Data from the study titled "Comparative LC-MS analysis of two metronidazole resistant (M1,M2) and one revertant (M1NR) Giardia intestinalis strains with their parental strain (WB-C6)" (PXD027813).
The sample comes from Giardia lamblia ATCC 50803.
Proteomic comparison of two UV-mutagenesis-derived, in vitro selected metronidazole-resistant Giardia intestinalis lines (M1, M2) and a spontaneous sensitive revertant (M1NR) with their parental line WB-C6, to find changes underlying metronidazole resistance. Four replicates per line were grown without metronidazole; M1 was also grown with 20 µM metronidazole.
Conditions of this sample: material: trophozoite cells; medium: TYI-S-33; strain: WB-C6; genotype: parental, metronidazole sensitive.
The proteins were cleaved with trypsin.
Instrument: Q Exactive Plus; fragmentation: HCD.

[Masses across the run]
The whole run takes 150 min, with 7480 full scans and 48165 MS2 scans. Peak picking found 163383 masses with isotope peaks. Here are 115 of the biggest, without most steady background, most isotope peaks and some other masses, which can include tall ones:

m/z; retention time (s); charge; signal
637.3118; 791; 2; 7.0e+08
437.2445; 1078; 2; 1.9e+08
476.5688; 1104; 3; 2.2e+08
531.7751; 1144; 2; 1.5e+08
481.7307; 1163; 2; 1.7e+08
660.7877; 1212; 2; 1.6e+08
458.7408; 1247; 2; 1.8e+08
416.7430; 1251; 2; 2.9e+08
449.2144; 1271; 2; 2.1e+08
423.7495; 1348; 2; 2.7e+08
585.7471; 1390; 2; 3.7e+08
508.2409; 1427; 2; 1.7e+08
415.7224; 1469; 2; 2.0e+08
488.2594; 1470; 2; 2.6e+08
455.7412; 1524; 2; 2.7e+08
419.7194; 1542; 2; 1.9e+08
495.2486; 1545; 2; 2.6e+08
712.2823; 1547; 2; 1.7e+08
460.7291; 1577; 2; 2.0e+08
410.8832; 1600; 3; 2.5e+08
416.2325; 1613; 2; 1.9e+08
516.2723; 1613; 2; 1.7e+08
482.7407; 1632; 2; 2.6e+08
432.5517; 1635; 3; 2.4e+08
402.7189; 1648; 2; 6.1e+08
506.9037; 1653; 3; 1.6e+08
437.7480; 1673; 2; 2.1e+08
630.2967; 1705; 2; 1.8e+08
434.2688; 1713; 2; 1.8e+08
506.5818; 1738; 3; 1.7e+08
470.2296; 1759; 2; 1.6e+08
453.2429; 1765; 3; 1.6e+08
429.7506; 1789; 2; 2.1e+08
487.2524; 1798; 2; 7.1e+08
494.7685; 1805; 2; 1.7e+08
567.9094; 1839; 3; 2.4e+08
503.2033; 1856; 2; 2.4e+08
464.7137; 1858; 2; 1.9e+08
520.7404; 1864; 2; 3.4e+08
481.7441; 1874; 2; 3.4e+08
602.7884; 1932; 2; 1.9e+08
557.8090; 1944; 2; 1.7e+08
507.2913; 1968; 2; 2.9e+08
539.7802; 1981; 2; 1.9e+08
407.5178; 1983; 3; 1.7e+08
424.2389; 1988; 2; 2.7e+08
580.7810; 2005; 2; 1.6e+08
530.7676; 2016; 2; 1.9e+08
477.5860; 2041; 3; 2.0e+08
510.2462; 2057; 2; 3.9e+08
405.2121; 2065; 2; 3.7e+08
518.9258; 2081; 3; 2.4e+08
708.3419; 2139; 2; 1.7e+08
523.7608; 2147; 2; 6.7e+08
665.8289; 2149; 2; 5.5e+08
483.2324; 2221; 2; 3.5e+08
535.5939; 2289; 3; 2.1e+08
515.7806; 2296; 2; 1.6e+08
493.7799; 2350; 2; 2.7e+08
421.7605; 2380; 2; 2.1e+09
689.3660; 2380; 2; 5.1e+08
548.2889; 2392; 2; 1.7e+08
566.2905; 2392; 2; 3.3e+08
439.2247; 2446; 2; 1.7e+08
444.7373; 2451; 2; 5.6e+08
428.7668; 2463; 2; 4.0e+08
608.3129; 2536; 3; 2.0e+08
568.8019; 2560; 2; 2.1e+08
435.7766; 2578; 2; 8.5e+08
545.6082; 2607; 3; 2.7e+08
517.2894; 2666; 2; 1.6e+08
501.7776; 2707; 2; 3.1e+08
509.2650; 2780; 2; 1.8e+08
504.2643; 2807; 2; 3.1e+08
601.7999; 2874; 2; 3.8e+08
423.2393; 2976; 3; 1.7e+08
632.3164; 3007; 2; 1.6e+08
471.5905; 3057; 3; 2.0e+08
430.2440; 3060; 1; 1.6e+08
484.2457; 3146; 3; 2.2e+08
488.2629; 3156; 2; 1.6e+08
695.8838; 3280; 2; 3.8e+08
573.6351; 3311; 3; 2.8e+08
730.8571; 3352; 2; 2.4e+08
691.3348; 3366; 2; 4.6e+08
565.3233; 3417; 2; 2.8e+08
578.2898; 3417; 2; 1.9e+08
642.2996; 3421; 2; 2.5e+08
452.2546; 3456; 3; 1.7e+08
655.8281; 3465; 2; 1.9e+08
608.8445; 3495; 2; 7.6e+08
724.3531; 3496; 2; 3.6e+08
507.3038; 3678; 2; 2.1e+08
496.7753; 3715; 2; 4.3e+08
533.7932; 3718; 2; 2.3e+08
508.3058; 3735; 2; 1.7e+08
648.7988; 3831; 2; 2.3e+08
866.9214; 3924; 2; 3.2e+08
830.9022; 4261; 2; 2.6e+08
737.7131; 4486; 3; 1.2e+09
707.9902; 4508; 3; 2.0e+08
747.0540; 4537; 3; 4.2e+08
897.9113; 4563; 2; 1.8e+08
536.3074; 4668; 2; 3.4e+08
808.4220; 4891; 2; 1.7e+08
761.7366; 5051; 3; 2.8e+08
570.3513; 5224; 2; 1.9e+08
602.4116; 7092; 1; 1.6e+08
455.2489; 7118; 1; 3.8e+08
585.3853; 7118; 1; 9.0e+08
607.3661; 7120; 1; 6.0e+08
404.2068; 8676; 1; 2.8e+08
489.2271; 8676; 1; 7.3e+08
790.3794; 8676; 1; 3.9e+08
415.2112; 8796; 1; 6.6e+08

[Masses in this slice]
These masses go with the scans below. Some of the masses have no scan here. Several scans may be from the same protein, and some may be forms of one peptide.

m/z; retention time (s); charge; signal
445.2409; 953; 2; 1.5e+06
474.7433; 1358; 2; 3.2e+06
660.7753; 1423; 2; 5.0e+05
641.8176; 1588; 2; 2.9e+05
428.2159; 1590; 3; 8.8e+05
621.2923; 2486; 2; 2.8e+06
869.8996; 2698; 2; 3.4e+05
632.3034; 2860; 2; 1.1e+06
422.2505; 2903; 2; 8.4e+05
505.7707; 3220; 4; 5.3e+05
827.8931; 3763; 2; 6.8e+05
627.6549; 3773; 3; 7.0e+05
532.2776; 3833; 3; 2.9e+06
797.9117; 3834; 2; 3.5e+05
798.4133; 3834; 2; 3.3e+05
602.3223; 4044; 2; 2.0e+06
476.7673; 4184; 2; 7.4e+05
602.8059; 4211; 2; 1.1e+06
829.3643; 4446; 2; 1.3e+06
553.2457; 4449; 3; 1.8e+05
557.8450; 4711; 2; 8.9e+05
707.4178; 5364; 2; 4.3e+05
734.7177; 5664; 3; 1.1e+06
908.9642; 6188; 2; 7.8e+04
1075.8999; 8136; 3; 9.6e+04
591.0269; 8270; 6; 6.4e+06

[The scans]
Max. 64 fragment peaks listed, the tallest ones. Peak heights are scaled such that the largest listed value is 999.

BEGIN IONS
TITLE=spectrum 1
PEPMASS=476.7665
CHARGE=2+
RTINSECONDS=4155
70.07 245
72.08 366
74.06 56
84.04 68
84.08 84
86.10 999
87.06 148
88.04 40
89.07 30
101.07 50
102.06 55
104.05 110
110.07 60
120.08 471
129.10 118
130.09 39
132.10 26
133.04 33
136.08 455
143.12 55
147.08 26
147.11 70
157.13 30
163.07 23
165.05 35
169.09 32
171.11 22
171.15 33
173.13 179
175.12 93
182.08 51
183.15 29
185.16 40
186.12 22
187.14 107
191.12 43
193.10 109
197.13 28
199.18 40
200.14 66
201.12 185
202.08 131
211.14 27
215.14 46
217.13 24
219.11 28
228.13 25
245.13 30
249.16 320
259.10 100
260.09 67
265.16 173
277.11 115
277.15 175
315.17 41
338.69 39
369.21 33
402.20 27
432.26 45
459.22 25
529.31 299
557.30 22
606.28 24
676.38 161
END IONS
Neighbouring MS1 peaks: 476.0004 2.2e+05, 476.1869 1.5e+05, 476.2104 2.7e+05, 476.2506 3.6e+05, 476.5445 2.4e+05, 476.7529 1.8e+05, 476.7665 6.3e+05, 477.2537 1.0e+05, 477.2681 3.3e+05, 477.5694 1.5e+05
Putative peptide: LYFPLSGR, probability 95%
Protein: RNA recognition motif-containing protein (GL50803_0015495, A8B8T3)
Interpreted peaks: 175.12 -> y1, 432.26 -> y4, 529.31 -> y5, 265.16 -> y5²⁺, 676.38 -> y6, 338.69 -> y6²⁺, 277.15 -> b2, 249.16 -> a2, 173.13 -> int. LS-CO, 183.15 -> int. PL-CO, 201.12 -> int. LS, 211.14 -> int. PL, 217.13 -> int. FP-CO, 245.13 -> int. FP, 70.07 -> immonium P, 86.10 -> immonium L/I, 120.08 -> immonium F, 136.08 -> immonium Y

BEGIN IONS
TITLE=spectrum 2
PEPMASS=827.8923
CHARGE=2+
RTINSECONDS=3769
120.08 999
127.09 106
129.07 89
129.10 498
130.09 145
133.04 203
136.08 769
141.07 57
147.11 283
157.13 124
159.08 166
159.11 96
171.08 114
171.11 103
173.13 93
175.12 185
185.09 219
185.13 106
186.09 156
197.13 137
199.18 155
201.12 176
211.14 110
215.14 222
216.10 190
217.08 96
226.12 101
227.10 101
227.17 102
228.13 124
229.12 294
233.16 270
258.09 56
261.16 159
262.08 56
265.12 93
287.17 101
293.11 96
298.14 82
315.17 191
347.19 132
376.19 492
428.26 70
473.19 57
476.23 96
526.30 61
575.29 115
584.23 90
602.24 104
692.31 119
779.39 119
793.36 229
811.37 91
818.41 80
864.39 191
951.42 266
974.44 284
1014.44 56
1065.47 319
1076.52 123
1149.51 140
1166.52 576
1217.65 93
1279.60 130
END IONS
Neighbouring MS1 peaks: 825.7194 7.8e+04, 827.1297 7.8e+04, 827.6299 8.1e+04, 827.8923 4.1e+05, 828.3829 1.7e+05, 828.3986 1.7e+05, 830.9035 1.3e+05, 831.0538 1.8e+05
Putative peptide: LDFLTNSATSEEAEK, probability 99%
Protein: KIF-binding protein (GL50803_0015442, A0A644F6N5)
Interpreted peaks: 147.11 -> y1, 347.19 -> y3, 476.23 -> y4, 692.31 -> y6, 793.36 -> y7, 864.39 -> y8, 951.42 -> y9, 1065.47 -> y10, 1166.52 -> y11, 1279.60 -> y12, 229.12 -> b2, 376.19 -> b3, 129.10 -> y1-H2O, 130.09 -> y1-NH3, 201.12 -> a2, 141.07 -> int. SA-H2O, 159.08 -> int. SA, 197.13 -> int. LT-H2O, 215.14 -> int. LT, 216.10 -> int. TN, 217.08 -> int. SE, 233.16 -> int. FL-CO, 261.16 -> int. FL, 120.08 -> immonium F

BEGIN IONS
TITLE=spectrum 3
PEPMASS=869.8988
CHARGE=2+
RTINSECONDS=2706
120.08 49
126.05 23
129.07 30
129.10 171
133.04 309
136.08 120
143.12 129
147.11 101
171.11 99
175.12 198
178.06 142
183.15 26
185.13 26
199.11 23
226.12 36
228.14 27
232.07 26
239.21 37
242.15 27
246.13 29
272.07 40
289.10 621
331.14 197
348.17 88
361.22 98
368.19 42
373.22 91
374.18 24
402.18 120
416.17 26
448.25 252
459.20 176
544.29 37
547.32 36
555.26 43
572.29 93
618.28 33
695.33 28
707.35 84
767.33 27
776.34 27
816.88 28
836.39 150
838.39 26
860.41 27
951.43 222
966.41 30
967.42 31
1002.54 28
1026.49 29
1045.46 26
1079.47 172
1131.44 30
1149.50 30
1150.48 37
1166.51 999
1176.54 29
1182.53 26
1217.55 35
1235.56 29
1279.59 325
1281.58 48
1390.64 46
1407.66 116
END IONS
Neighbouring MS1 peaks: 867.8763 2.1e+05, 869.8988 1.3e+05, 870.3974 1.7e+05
Putative peptide: AVC[Carbamidomethyl]QISQDEC[Carbamidomethyl]VSSVR as its M+1 isotope, probability 99%
Protein: KIF-binding protein (GL50803_0015442, A0A644F6N5)
Interpreted peaks: 175.12 -> y1, 361.22 -> y3, 448.25 -> y4, 547.32 -> y5, 707.35 -> y6, 836.39 -> y7, 951.43 -> y8, 1079.47 -> y9, 1166.51 -> y10, 1279.59 -> y11, 1407.66 -> y12, 171.11 -> b2, 331.14 -> b3, 459.20 -> b4, 572.29 -> b5, 1149.50 -> y10-NH3, 1390.64 -> y12-NH3, 695.33 -> y12-H2O²⁺, 555.26 -> b5-NH3, 143.12 -> a2, 544.29 -> a5, 242.15 -> int. QI, 289.10 -> int. C[Carbamidomethyl]Q, 402.18 -> int. C[Carbamidomethyl]QI, 133.04 -> immonium C(cam)

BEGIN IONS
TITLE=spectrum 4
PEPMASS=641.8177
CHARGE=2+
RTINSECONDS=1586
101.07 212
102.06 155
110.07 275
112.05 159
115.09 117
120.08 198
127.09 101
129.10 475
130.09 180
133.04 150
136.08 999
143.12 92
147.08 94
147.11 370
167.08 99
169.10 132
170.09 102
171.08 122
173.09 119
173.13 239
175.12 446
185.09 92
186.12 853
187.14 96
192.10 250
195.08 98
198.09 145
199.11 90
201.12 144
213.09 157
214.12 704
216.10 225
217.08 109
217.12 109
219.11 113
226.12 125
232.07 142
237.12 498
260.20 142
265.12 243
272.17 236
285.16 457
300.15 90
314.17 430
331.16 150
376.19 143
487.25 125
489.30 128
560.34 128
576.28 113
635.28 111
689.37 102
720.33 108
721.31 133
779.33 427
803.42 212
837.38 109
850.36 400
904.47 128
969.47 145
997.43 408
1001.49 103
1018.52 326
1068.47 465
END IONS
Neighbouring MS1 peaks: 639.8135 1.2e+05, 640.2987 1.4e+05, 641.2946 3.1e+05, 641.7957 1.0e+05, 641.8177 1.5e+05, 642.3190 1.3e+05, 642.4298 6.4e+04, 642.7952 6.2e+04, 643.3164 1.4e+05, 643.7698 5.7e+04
Putative peptide: YTNTNEATQLK, probability 99%
Protein: Dynein regulatory complex (GL50803_0016540, A8BXJ7)
Interpreted peaks: 147.11 -> y1, 260.20 -> y2, 489.30 -> y4, 560.34 -> y5, 689.37 -> y6, 803.42 -> y7, 904.47 -> y8, 1018.52 -> y9, 265.12 -> b2, 129.10 -> y1-H2O, 130.09 -> y1-NH3, 1001.49 -> y9-NH3, 237.12 -> a2, 101.07 -> immonium Q, 102.06 -> immonium E, 136.08 -> immonium Y

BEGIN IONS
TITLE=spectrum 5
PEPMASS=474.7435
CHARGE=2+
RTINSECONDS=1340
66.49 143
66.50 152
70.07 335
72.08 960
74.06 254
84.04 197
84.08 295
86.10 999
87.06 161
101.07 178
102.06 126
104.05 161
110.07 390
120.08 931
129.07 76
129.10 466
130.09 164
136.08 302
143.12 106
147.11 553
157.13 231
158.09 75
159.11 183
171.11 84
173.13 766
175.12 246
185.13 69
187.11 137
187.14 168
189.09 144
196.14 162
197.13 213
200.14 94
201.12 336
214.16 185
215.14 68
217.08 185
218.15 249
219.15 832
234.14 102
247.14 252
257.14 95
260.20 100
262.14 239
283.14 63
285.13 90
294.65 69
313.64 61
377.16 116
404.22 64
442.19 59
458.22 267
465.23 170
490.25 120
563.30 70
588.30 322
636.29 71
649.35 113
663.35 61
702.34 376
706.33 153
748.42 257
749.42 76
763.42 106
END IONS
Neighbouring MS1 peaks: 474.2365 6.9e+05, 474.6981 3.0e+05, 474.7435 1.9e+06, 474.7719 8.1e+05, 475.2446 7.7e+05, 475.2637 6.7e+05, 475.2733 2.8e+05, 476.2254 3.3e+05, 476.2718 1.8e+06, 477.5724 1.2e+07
Putative peptide: FVNPSGAEK, probability 90%; else FVNPSGEAK, probability 10%
The peaks leave doubt about the order of one residue pair.
Protein: RNA recognition motif-containing protein (GL50803_0015495, A8B8T3)
Interpreted peaks, taking the likeliest candidate: 147.11 -> y1, 404.22 -> y4, 588.30 -> y6, 294.65 -> y6²⁺, 702.34 -> y7, 247.14 -> b2, 129.10 -> y1-H2O, 130.09 -> y1-NH3, 219.15 -> a2, 442.19 -> int. PSGAE, 70.07 -> immonium P, 72.08 -> immonium V, 84.04 -> immonium E-H2O, 84.08 -> immonium K-NH3, 87.06 -> immonium N, 102.06 -> immonium E, 120.08 -> immonium F

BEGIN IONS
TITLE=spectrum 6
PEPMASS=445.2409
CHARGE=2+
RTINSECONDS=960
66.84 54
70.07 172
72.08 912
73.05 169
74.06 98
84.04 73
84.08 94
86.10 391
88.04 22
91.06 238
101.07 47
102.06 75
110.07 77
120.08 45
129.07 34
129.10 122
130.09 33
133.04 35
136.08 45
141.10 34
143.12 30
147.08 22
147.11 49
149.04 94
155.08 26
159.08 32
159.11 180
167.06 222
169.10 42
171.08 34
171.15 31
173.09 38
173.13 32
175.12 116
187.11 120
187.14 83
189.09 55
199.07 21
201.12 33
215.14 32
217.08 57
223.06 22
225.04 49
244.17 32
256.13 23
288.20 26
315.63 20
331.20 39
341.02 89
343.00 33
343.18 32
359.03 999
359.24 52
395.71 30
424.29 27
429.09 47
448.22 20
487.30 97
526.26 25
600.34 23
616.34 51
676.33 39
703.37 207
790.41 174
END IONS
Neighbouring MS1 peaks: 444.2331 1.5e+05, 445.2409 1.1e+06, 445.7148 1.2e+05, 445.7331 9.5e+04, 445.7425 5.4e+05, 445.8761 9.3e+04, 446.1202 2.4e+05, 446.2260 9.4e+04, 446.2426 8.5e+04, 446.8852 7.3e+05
Putative peptide: VSSEQALR, probability 99%
Protein: Dynein regulatory complex (GL50803_0016540, A8BXJ7)
Interpreted peaks: 175.12 -> y1, 288.20 -> y2, 359.24 -> y3, 487.30 -> y4, 616.34 -> y5, 703.37 -> y6, 790.41 -> y7, 395.71 -> y7²⁺, 187.11 -> b2, 343.18 -> y6-H2O²⁺, 169.10 -> b2-H2O, 256.13 -> b3-H2O, 159.11 -> a2, 72.08 -> immonium V, 84.04 -> immonium E-H2O, 86.10 -> immonium L/I, 101.07 -> immonium Q, 102.06 -> immonium E

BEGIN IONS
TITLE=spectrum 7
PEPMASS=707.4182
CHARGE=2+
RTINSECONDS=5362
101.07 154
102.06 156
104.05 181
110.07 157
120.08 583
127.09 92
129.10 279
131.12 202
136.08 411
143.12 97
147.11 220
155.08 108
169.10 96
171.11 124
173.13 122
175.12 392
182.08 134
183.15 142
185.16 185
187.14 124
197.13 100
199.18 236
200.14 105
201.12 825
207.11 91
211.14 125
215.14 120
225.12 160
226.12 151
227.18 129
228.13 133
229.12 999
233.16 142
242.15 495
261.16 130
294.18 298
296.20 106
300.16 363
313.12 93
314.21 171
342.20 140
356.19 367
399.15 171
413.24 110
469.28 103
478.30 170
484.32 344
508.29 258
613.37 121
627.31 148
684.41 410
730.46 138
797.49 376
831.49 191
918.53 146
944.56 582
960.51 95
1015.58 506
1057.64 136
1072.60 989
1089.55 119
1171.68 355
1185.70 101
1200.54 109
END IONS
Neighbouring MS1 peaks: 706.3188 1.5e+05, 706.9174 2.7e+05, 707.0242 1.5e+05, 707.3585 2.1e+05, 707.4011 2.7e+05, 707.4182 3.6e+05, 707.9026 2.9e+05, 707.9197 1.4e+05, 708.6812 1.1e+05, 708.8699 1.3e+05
Putative peptide: LQNLFLAEPLVR as its M+1 isotope, probability 99%
Protein: KIF-binding protein (GL50803_0015442, A0A644F6N5)
Interpreted peaks: 175.12 -> y1, 484.32 -> y4, 613.37 -> y5, 684.41 -> y6, 797.49 -> y7, 944.56 -> y8, 1057.64 -> y9, 1171.68 -> y10, 242.15 -> b2, 356.19 -> b3, 469.28 -> b4, 225.12 -> b2-NH3, 101.07 -> immonium Q, 102.06 -> immonium E, 120.08 -> immonium F

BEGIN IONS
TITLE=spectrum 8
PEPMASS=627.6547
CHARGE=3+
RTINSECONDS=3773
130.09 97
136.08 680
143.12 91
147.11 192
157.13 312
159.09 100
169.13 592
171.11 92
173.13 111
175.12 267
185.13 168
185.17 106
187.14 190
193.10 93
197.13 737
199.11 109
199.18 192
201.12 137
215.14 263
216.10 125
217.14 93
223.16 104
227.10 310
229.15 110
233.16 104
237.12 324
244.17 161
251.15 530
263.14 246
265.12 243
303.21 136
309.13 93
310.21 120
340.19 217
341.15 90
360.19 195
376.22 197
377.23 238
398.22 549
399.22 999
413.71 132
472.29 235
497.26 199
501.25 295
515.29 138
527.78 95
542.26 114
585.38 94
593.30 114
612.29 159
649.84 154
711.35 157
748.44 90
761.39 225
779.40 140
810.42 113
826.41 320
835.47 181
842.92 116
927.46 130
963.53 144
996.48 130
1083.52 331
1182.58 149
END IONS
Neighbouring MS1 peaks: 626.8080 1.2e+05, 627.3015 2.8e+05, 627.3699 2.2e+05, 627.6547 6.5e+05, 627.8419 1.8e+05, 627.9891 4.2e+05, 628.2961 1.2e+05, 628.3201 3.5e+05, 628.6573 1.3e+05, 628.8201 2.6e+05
Putative peptide: PVYPEIVSGEVVDHANR, probability 99%
Protein: RNA recognition motif-containing protein (GL50803_0015495, A8B8T3)
Interpreted peaks: 175.12 -> y1, 497.26 -> y4, 612.29 -> y5, 711.35 -> y6, 810.42 -> y7, 996.48 -> y9, 1083.52 -> y10, 542.26 -> y10²⁺, 1182.58 -> y11, 842.92 -> y15²⁺, 197.13 -> b2, 360.19 -> b3, 761.39 -> b14²⁺, 169.13 -> a2, 340.19 -> int. PEI, 136.08 -> immonium Y

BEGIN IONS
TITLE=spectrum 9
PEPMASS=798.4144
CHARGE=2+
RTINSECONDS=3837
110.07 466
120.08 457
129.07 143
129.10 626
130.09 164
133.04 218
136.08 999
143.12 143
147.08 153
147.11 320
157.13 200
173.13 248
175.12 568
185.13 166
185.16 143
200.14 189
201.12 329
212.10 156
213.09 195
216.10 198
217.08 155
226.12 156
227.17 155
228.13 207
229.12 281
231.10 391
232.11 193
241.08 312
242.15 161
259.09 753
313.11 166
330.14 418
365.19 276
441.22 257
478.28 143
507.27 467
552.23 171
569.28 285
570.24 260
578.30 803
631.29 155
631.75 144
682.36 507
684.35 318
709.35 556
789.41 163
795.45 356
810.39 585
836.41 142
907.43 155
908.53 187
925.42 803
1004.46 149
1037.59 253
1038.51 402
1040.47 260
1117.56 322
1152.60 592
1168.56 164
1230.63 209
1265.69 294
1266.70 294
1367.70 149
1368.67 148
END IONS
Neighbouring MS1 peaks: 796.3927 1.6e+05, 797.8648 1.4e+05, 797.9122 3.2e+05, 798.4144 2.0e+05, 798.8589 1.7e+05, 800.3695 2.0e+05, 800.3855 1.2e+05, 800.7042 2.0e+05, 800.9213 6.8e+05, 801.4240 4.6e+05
Putative peptide: NSQIDELILQHER as its M+1 isotope, probability 99%
Protein: Dynein regulatory complex (GL50803_0016540, A8BXJ7)
Interpreted peaks: 175.12 -> y1, 441.22 -> y3, 569.28 -> y4, 682.36 -> y5, 795.45 -> y6, 908.53 -> y7, 1152.60 -> y9, 1265.69 -> y10, 330.14 -> b3, 313.11 -> b3-NH3, 789.41 -> precursor-NH3²⁺, 110.07 -> immonium H, 1266.70 -> y10 13C

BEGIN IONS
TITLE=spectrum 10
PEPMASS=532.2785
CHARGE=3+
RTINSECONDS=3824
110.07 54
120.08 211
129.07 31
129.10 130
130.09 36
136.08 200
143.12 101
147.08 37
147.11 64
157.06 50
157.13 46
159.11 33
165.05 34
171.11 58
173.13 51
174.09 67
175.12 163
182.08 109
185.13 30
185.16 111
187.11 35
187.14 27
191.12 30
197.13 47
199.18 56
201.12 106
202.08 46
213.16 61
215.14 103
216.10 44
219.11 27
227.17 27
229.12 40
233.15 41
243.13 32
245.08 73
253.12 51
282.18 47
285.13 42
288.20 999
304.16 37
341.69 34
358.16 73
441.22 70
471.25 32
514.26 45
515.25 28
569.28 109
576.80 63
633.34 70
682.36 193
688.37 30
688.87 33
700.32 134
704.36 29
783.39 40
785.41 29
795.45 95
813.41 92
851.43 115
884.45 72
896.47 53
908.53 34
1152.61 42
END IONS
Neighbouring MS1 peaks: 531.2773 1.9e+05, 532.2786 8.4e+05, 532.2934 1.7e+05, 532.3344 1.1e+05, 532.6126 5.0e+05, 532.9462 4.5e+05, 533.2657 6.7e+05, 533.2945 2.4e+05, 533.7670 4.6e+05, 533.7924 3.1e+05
Putative peptide: NSQIDELILQHER, probability 99%
Protein: Dynein regulatory complex (GL50803_0016540, A8BXJ7)
Interpreted peaks: 175.12 -> y1, 304.16 -> y2, 441.22 -> y3, 569.28 -> y4, 682.36 -> y5, 341.69 -> y5²⁺, 795.45 -> y6, 908.53 -> y7, 1152.61 -> y9, 576.80 -> y9²⁺, 633.34 -> y10²⁺, 202.08 -> b2, 688.37 -> y11-H2O²⁺, 688.87 -> y11-NH3²⁺, 174.09 -> a2, 358.16 -> int. IDE, 110.07 -> immonium H

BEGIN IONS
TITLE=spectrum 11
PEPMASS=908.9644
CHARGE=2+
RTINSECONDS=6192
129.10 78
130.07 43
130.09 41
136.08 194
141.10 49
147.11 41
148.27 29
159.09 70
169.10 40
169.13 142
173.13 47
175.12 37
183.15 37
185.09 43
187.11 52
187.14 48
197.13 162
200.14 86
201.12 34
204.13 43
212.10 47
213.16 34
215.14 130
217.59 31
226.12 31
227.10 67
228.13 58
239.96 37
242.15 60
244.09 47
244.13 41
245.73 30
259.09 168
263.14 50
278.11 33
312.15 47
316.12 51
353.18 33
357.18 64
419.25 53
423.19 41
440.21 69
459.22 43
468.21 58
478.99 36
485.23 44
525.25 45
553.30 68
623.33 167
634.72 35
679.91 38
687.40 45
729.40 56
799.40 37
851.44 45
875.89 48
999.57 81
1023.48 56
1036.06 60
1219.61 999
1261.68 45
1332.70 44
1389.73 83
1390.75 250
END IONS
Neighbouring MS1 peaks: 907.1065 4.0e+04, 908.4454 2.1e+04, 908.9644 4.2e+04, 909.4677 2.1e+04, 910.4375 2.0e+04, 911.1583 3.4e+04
Putative peptide: LNEAGLPVGDLDGFRPF, probability 99%
Protein: Dynein regulatory complex (GL50803_0016540, A8BXJ7)
Interpreted peaks: 263.14 -> y2, 419.25 -> y3, 623.33 -> y5, 851.44 -> y7, 1023.48 -> y9, 1219.61 -> y11, 1332.70 -> y12, 1389.73 -> y13, 228.13 -> b2, 357.18 -> b3, 485.23 -> b5, 468.21 -> b5-NH3, 200.14 -> a2, 242.15 -> int. AGL

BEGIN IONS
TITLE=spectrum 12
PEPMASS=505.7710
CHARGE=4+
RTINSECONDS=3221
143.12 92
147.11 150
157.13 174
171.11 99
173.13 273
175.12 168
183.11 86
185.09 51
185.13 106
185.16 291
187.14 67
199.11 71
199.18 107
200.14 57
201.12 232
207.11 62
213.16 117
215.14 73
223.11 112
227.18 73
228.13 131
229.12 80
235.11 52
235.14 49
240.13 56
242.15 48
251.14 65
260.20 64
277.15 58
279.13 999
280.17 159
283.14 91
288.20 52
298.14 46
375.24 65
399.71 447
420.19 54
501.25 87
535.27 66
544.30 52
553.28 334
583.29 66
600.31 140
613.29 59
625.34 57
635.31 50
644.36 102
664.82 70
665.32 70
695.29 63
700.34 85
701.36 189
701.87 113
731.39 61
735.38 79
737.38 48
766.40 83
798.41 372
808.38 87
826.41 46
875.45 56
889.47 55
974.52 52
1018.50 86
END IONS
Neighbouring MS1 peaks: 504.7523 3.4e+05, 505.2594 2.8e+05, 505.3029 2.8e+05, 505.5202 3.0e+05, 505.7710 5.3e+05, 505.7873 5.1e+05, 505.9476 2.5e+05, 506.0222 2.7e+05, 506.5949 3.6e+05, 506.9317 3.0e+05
Putative peptide: QKPSVC[Carbamidomethyl]NVLNLNVPSHGR as its M+1 isotope, probability 40%
Protein: RNA recognition motif-containing protein (GL50803_0015495, A8B8T3), if the peptide is right
Interpreted peaks: 175.12 -> y1, 553.28 -> y5, 277.15 -> y5²⁺, 766.40 -> y7, 240.13 -> b2-NH3

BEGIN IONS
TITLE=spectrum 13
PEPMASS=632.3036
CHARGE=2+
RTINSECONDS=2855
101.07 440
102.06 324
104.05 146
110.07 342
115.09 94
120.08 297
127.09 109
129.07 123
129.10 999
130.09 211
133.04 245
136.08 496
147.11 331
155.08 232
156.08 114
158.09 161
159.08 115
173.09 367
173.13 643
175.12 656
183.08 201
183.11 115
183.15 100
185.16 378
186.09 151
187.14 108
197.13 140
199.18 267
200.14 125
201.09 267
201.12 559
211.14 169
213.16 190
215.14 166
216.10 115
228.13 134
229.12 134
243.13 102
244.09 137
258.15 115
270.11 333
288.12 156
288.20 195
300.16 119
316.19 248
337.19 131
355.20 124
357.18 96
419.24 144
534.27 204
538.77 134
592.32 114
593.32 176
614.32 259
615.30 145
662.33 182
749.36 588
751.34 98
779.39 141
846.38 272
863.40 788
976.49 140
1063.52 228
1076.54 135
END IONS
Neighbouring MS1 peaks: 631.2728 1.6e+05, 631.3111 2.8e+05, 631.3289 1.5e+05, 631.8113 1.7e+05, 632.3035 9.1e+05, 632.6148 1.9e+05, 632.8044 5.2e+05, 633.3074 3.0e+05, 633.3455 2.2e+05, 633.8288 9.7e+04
Putative peptide: EASLNSQDMLR, probability 99%
Protein: Dynein regulatory complex (GL50803_0016540, A8BXJ7)
Interpreted peaks: 175.12 -> y1, 288.20 -> y2, 419.24 -> y3, 534.27 -> y4, 662.33 -> y5, 749.36 -> y6, 863.40 -> y7, 976.49 -> y8, 1063.52 -> y9, 201.09 -> b2, 288.12 -> b3, 158.09 -> y1-NH3, 846.38 -> y7-NH3, 183.08 -> b2-H2O, 270.11 -> b3-H2O, 102.06 -> a1, 173.09 -> a2, 101.07 -> immonium Q, 104.05 -> immonium M

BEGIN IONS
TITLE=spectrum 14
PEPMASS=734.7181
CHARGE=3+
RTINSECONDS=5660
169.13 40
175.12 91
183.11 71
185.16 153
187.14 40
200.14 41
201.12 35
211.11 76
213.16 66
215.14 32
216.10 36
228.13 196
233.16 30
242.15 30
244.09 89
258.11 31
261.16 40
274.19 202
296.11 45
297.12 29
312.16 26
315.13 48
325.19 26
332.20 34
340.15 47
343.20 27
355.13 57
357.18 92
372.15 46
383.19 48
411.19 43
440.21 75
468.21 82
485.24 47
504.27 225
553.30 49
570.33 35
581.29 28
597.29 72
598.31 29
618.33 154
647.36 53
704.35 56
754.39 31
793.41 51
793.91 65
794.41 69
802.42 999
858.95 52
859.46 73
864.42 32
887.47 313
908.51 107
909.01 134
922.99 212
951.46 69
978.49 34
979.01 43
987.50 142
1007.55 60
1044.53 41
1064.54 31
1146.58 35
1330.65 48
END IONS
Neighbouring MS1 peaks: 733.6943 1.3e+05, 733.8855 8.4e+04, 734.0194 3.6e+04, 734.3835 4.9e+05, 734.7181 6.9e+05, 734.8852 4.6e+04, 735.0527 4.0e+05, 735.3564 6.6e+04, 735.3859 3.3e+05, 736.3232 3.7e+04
Putative peptide: LNEAGLPVGDLDGFRPFEVR as its M+1 isotope, probability 99%
Protein: Dynein regulatory complex (GL50803_0016540, A8BXJ7)
Interpreted peaks: 175.12 -> y1, 274.19 -> y2, 647.36 -> y5, 1007.55 -> y8, 504.27 -> y8²⁺, 618.33 -> y10²⁺, 704.35 -> y12²⁺, 802.42 -> y14²⁺, 858.95 -> y15²⁺, 887.47 -> y16²⁺, 922.99 -> y17²⁺, 987.50 -> y18²⁺, 1044.53 -> y19²⁺, 228.13 -> b2, 357.18 -> b3, 485.24 -> b5, 598.31 -> b6, 793.41 -> y14-H2O²⁺, 978.49 -> y18-H2O²⁺, 211.11 -> b2-NH3, 340.15 -> b3-NH3, 411.19 -> b4-NH3, 468.21 -> b5-NH3, 581.29 -> b6-NH3, 200.14 -> a2, 570.33 -> a6, 216.10 -> int. NE-CO, 242.15 -> int. AGL, 244.09 -> int. NE, 258.11 -> int. EAG, 297.12 -> int. NEA-H2O, 315.13 -> int. NEA, 372.15 -> int. NEAG, 597.29 -> int. PVGDLD, 793.91 -> y14-H2O²⁺ 13C, 794.41 -> y14-H2O²⁺ 13C2, 859.46 -> y15²⁺ 13C

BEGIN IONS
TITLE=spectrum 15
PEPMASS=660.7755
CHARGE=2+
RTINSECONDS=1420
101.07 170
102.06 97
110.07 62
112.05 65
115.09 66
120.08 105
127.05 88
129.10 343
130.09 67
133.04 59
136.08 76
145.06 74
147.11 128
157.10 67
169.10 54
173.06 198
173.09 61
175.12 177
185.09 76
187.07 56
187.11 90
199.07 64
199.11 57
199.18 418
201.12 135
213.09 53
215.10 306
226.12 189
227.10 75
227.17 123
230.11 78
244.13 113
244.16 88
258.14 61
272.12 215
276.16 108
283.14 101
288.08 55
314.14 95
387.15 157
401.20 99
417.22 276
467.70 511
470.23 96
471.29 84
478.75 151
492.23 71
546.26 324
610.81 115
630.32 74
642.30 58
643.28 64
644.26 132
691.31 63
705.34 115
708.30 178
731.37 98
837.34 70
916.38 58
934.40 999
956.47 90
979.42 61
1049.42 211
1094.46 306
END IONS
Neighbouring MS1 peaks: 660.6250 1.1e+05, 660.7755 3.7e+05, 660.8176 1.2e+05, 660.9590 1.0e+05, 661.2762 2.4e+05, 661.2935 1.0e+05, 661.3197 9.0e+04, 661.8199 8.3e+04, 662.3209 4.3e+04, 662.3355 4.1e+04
Putative peptide: GDVDPESETDEK, probability 99%
Protein: KIF-binding protein (GL50803_0015442, A0A644F6N5)
Interpreted peaks: 147.11 -> y1, 276.16 -> y2, 492.23 -> y4, 708.30 -> y6, 934.40 -> y8, 467.70 -> y8²⁺, 1049.42 -> y9, 173.06 -> b2, 272.12 -> b3, 387.15 -> b4, 129.10 -> y1-H2O, 130.09 -> y1-NH3, 258.14 -> y2-H2O, 145.06 -> a2, 244.13 -> a3, 314.14 -> int. PES, 102.06 -> immonium E

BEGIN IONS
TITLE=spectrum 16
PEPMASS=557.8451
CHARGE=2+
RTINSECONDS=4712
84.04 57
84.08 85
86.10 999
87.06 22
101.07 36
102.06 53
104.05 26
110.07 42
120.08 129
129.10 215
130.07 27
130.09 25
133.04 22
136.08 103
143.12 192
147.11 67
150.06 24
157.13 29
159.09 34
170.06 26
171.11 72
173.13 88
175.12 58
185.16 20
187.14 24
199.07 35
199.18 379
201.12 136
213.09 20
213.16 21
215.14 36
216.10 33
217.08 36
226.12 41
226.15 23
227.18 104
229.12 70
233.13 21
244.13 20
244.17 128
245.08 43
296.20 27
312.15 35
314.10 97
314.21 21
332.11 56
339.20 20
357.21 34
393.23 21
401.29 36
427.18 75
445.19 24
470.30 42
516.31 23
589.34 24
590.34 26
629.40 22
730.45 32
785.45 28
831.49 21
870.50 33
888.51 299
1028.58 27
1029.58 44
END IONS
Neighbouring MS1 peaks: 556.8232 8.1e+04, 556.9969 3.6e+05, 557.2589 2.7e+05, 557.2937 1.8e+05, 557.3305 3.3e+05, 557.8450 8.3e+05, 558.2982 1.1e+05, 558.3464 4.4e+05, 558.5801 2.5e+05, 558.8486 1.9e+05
Putative peptide: LIGTTIDLLR, probability 99%
Protein: KIF-binding protein (GL50803_0015442, A0A644F6N5)
Interpreted peaks: 175.12 -> y1, 401.29 -> y3, 516.31 -> y4, 629.40 -> y5, 730.45 -> y6, 831.49 -> y7, 888.51 -> y8, 227.18 -> b2, 357.21 -> y6-NH3²⁺, 870.50 -> y8-H2O, 199.18 -> a2, 143.12 -> int. IG-CO, 171.11 -> int. IG, 187.14 -> int. TI-CO, 201.12 -> int. ID-CO, 215.14 -> int. TI, 229.12 -> int. ID, 86.10 -> immonium L/I

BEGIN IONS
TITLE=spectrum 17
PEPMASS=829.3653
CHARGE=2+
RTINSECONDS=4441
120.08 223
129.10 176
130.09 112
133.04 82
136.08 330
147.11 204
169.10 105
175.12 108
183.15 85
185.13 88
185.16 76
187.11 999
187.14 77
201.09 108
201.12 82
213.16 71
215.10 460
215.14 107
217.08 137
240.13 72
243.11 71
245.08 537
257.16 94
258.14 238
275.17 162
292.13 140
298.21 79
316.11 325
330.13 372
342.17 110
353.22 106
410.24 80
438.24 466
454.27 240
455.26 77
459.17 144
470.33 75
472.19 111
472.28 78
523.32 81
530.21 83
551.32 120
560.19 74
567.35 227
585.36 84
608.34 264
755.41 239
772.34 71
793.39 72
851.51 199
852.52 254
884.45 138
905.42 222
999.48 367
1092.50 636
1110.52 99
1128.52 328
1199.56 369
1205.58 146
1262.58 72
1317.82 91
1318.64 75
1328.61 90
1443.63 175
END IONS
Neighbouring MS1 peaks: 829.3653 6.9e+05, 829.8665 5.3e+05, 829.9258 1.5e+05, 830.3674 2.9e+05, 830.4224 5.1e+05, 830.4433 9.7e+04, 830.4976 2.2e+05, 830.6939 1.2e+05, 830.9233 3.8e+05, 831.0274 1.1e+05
Putative peptide: DVDEAEDEFGLYQK, probability 99%
Protein: RNA recognition motif-containing protein (GL50803_0015495, A8B8T3)
Interpreted peaks: 147.11 -> y1, 275.17 -> y2, 438.24 -> y3, 551.32 -> y4, 608.34 -> y5, 755.41 -> y6, 884.45 -> y7, 999.48 -> y8, 1128.52 -> y9, 1199.56 -> y10, 1328.61 -> y11, 1443.63 -> y12, 215.10 -> b2, 330.13 -> b3, 459.17 -> b4, 530.21 -> b5, 129.10 -> y1-H2O, 130.09 -> y1-NH3, 257.16 -> y2-H2O, 258.14 -> y2-NH3, 1110.52 -> y9-H2O, 187.11 -> a2, 201.09 -> int. EA, 217.08 -> int. DE-CO, 245.08 -> int. DE, 292.13 -> int. YQ, 316.11 -> int. DEA, 120.08 -> immonium F, 136.08 -> immonium Y

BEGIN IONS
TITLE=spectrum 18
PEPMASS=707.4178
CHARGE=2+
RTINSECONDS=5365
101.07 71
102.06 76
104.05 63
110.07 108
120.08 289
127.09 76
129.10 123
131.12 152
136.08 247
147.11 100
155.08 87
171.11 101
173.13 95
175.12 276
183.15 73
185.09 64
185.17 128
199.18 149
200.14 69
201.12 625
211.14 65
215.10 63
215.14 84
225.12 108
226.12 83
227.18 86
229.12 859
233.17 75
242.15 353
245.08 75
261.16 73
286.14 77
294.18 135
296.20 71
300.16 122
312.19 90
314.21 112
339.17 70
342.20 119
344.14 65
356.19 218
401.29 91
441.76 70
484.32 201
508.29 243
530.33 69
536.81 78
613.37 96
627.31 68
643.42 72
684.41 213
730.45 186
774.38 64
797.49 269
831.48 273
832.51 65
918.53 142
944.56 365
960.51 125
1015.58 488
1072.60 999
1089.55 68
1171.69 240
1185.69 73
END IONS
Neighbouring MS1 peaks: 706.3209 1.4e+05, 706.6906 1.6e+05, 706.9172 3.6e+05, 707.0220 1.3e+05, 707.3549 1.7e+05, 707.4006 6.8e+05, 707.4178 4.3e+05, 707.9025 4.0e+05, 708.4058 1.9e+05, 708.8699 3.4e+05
Putative peptide: LQNLFLAEPLVR as its M+1 isotope, probability 99%
Protein: KIF-binding protein (GL50803_0015442, A0A644F6N5)
Interpreted peaks: 175.12 -> y1, 484.32 -> y4, 613.37 -> y5, 684.41 -> y6, 797.49 -> y7, 944.56 -> y8, 1171.69 -> y10, 242.15 -> b2, 356.19 -> b3, 225.12 -> b2-NH3, 339.17 -> b3-NH3, 101.07 -> immonium Q, 102.06 -> immonium E, 120.08 -> immonium F

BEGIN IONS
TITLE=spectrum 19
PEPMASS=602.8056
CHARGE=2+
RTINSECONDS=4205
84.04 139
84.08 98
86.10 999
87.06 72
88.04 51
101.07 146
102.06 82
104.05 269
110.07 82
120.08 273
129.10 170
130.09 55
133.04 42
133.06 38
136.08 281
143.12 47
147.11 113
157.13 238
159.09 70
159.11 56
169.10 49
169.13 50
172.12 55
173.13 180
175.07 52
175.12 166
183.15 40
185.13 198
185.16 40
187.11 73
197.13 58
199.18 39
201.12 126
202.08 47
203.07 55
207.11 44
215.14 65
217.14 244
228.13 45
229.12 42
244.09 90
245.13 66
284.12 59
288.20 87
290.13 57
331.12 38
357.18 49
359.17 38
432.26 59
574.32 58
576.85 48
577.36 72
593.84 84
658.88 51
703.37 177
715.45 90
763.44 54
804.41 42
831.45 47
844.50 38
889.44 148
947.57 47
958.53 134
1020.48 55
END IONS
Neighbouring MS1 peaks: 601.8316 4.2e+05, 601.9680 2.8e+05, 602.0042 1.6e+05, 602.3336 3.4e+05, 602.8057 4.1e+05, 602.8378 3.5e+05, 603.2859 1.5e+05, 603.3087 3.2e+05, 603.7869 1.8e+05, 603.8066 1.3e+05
Putative peptide: ALMWEADQLK, probability 99%
Protein: Dynein regulatory complex (GL50803_0016540, A8BXJ7)
Interpreted peaks: 147.11 -> y1, 574.32 -> y5, 703.37 -> y6, 889.44 -> y7, 1020.48 -> y8, 185.13 -> b2, 129.10 -> y1-H2O, 130.09 -> y1-NH3, 157.13 -> a2, 357.18 -> int. DQL, 84.04 -> immonium E-H2O, 84.08 -> immonium K-NH3, 86.10 -> immonium L/I, 88.04 -> immonium D, 101.07 -> immonium Q, 102.06 -> immonium E, 104.05 -> immonium M, 159.09 -> immonium W

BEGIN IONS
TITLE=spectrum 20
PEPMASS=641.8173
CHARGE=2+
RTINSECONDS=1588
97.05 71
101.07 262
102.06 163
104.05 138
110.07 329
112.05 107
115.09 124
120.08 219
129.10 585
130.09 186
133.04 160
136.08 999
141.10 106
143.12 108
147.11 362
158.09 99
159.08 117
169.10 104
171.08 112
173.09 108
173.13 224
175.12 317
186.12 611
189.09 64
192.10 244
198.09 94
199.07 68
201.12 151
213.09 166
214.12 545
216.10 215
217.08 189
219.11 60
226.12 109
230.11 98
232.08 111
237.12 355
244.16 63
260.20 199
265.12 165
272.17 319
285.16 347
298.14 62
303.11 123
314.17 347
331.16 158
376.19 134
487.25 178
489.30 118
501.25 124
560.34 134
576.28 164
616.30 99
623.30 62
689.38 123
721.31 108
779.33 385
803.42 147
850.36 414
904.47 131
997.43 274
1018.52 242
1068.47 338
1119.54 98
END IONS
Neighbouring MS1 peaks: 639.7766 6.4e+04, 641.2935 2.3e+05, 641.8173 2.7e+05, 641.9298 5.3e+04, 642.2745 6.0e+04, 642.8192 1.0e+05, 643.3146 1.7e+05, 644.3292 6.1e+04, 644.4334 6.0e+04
Same precursor as scan 4 and at about the same time. The peaks in common include scan 4's y1, y2, y4, y5, y6, y7, y8 and y9.
Putative peptide: YTNTNEATQLK, probability 99%
Protein: Dynein regulatory complex (GL50803_0016540, A8BXJ7)
Interpreted peaks: 147.11 -> y1, 260.20 -> y2, 489.30 -> y4, 560.34 -> y5, 689.38 -> y6, 803.42 -> y7, 904.47 -> y8, 1018.52 -> y9, 265.12 -> b2, 129.10 -> y1-H2O, 130.09 -> y1-NH3, 501.25 -> y9-NH3²⁺, 237.12 -> a2, 101.07 -> immonium Q, 102.06 -> immonium E, 136.08 -> immonium Y

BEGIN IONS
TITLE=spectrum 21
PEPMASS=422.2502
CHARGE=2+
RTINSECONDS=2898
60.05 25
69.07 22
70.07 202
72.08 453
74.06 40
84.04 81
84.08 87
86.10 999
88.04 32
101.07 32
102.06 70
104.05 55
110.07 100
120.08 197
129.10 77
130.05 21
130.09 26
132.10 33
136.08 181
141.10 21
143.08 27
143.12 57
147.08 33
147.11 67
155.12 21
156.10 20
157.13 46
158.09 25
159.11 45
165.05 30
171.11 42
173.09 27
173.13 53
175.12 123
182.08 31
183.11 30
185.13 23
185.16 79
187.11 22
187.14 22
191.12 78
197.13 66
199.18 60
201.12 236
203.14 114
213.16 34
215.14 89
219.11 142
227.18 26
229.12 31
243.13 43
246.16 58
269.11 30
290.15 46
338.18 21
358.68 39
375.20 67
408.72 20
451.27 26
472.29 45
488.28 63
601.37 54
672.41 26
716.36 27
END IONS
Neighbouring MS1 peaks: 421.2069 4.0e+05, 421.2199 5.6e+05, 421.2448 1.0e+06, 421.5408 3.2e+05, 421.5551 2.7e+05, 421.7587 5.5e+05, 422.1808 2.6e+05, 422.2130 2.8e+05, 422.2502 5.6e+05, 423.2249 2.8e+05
Putative peptide: ELLLEAR, probability 90%; else EIILEAR, probability 5%
The sequence fits with Ile and with Leu.
Protein: KIF-binding protein (GL50803_0015442, A0A644F6N5)
Interpreted peaks, taking the likeliest candidate: 175.12 -> y1, 246.16 -> y2, 375.20 -> y3, 488.28 -> y4, 601.37 -> y5, 243.13 -> b2, 158.09 -> y1-NH3, 102.06 -> a1, 215.14 -> a2, 84.04 -> immonium E-H2O, 86.10 -> immonium L/I

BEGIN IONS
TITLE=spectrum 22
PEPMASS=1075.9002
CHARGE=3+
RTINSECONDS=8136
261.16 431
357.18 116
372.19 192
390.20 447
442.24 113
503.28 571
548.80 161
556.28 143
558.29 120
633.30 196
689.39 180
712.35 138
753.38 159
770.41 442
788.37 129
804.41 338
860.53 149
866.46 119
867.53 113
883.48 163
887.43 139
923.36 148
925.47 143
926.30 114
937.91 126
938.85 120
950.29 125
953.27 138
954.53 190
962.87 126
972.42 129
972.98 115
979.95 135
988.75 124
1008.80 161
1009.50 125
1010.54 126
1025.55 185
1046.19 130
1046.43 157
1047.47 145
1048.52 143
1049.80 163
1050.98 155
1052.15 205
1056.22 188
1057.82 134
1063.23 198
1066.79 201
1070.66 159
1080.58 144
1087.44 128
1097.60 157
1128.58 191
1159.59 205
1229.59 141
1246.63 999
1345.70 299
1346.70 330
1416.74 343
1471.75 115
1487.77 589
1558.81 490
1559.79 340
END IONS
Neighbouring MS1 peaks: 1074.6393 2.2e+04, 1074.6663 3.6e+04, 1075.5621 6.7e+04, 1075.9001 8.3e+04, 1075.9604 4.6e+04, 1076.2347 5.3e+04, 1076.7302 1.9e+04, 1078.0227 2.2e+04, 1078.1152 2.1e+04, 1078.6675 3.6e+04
Putative peptide: QAQLTEVLAAANLDGAVAAAVSNQLDSVLENK as its M+2 isotope, probability 90%
Protein: Dynein regulatory complex (GL50803_0016540, A8BXJ7)
Interpreted peaks: 261.16 -> y2, 390.20 -> y3, 503.28 -> y4, 689.39 -> y6, 804.41 -> y7, 1159.59 -> y10, 1246.63 -> y11, 1345.70 -> y12, 1416.74 -> y13, 1487.77 -> y14, 1558.81 -> y15, 770.41 -> b7, 883.48 -> b8, 954.53 -> b9, 1025.55 -> b10, 372.19 -> y3-H2O, 1229.59 -> y11-NH3, 753.38 -> b7-NH3, 866.46 -> b8-NH3, 357.18 -> int. QLD, 1346.70 -> y12 13C

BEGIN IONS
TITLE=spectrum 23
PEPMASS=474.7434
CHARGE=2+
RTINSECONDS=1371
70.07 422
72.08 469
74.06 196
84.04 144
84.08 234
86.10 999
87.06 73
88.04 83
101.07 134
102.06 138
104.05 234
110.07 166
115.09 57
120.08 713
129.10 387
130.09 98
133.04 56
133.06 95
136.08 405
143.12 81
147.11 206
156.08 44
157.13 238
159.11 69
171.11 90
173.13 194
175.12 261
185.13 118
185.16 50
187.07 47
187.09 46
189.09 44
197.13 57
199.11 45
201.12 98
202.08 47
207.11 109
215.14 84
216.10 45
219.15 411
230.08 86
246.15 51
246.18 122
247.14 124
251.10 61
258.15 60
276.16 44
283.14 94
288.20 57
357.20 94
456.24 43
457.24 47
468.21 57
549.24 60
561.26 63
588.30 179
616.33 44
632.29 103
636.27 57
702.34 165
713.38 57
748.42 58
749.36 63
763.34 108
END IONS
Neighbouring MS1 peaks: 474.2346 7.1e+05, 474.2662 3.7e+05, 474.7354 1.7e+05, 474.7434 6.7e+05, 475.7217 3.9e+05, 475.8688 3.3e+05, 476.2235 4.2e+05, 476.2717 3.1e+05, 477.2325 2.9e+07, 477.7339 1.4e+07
Same precursor as scan 5. Recurring here: scan 5's b2, y1, y6 and y7.
Putative peptide: FVNPSGAEK, probability 99%
Protein: RNA recognition motif-containing protein (GL50803_0015495, A8B8T3)
Interpreted peaks: 147.11 -> y1, 276.16 -> y2, 588.30 -> y6, 702.34 -> y7, 247.14 -> b2, 129.10 -> y1-H2O, 130.09 -> y1-NH3, 258.15 -> y2-H2O, 219.15 -> a2, 216.10 -> int. SGA, 70.07 -> immonium P, 72.08 -> immonium V, 84.04 -> immonium E-H2O, 84.08 -> immonium K-NH3, 87.06 -> immonium N, 102.06 -> immonium E, 120.08 -> immonium F

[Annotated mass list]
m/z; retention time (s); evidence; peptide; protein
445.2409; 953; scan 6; VSSEQALR; Dynein regulatory complex (A8BXJ7)
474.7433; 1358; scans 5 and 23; FVNPSGAEK; RNA recognition motif-containing protein (A8B8T3)
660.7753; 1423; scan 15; GDVDPESETDEK; KIF-binding protein (A0A644F6N5)
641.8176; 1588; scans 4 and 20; YTNTNEATQLK; Dynein regulatory complex (A8BXJ7)
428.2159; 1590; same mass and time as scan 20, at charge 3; YTNTNEATQLK; Dynein regulatory complex (A8BXJ7)
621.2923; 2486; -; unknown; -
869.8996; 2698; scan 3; AVC[Carbamidomethyl]QISQDEC[Carbamidomethyl]VSSVR as its M+1 isotope; KIF-binding protein (A0A644F6N5)
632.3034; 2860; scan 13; EASLNSQDMLR; Dynein regulatory complex (A8BXJ7)
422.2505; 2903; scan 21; ELLLEAR; KIF-binding protein (A0A644F6N5)
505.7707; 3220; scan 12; QKPSVC[Carbamidomethyl]NVLNLNVPSHGR as its M+1 isotope (only a guess); RNA recognition motif-containing protein (A8B8T3), if the peptide is right
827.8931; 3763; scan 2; LDFLTNSATSEEAEK; KIF-binding protein (A0A644F6N5)
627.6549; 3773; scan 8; PVYPEIVSGEVVDHANR; RNA recognition motif-containing protein (A8B8T3)
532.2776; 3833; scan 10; NSQIDELILQHER; Dynein regulatory complex (A8BXJ7)
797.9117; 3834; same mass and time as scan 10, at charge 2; NSQIDELILQHER; Dynein regulatory complex (A8BXJ7)
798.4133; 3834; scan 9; NSQIDELILQHER as its M+1 isotope; Dynein regulatory complex (A8BXJ7)
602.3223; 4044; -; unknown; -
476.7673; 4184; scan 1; LYFPLSGR; RNA recognition motif-containing protein (A8B8T3)
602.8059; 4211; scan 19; ALMWEADQLK; Dynein regulatory complex (A8BXJ7)
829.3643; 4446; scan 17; DVDEAEDEFGLYQK; RNA recognition motif-containing protein (A8B8T3)
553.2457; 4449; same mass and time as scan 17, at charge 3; DVDEAEDEFGLYQK; RNA recognition motif-containing protein (A8B8T3)
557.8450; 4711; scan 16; LIGTTIDLLR; KIF-binding protein (A0A644F6N5)
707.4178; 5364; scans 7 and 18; LQNLFLAEPLVR as its M+1 isotope; KIF-binding protein (A0A644F6N5)
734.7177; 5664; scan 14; LNEAGLPVGDLDGFRPFEVR as its M+1 isotope; Dynein regulatory complex (A8BXJ7)
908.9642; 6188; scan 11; LNEAGLPVGDLDGFRPF; Dynein regulatory complex (A8BXJ7)
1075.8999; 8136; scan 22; QAQLTEVLAAANLDGAVAAAVSNQLDSVLENK as its M+2 isotope; Dynein regulatory complex (A8BXJ7)
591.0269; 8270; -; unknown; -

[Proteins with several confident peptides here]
- Scans 1, 5, 8, 17 and 23: 4 peptides of RNA recognition motif-containing protein (GL50803_0015495, A8B8T3). These scans cover residues 86-94, 147-154, 269-282 and 597-613 of its 871 residues. Scan 12 may belong here too.
- Scans 2, 3, 7, 15, 16, 18 and 21: 6 peptides of KIF-binding protein (GL50803_0015442, A0A644F6N5). These scans cover residues 514-520, 548-562, 594-605, 615-626, 674-688 and 890-899 of its 923 residues.
- Scans 4, 6, 9, 10, 11, 13, 14, 19, 20 and 22: 8 peptides of Dynein regulatory complex (GL50803_0016540, A8BXJ7). These scans cover residues 111-129, 155-165, 220-232, 327-336, 386-417 and 446-465 of its 468 residues.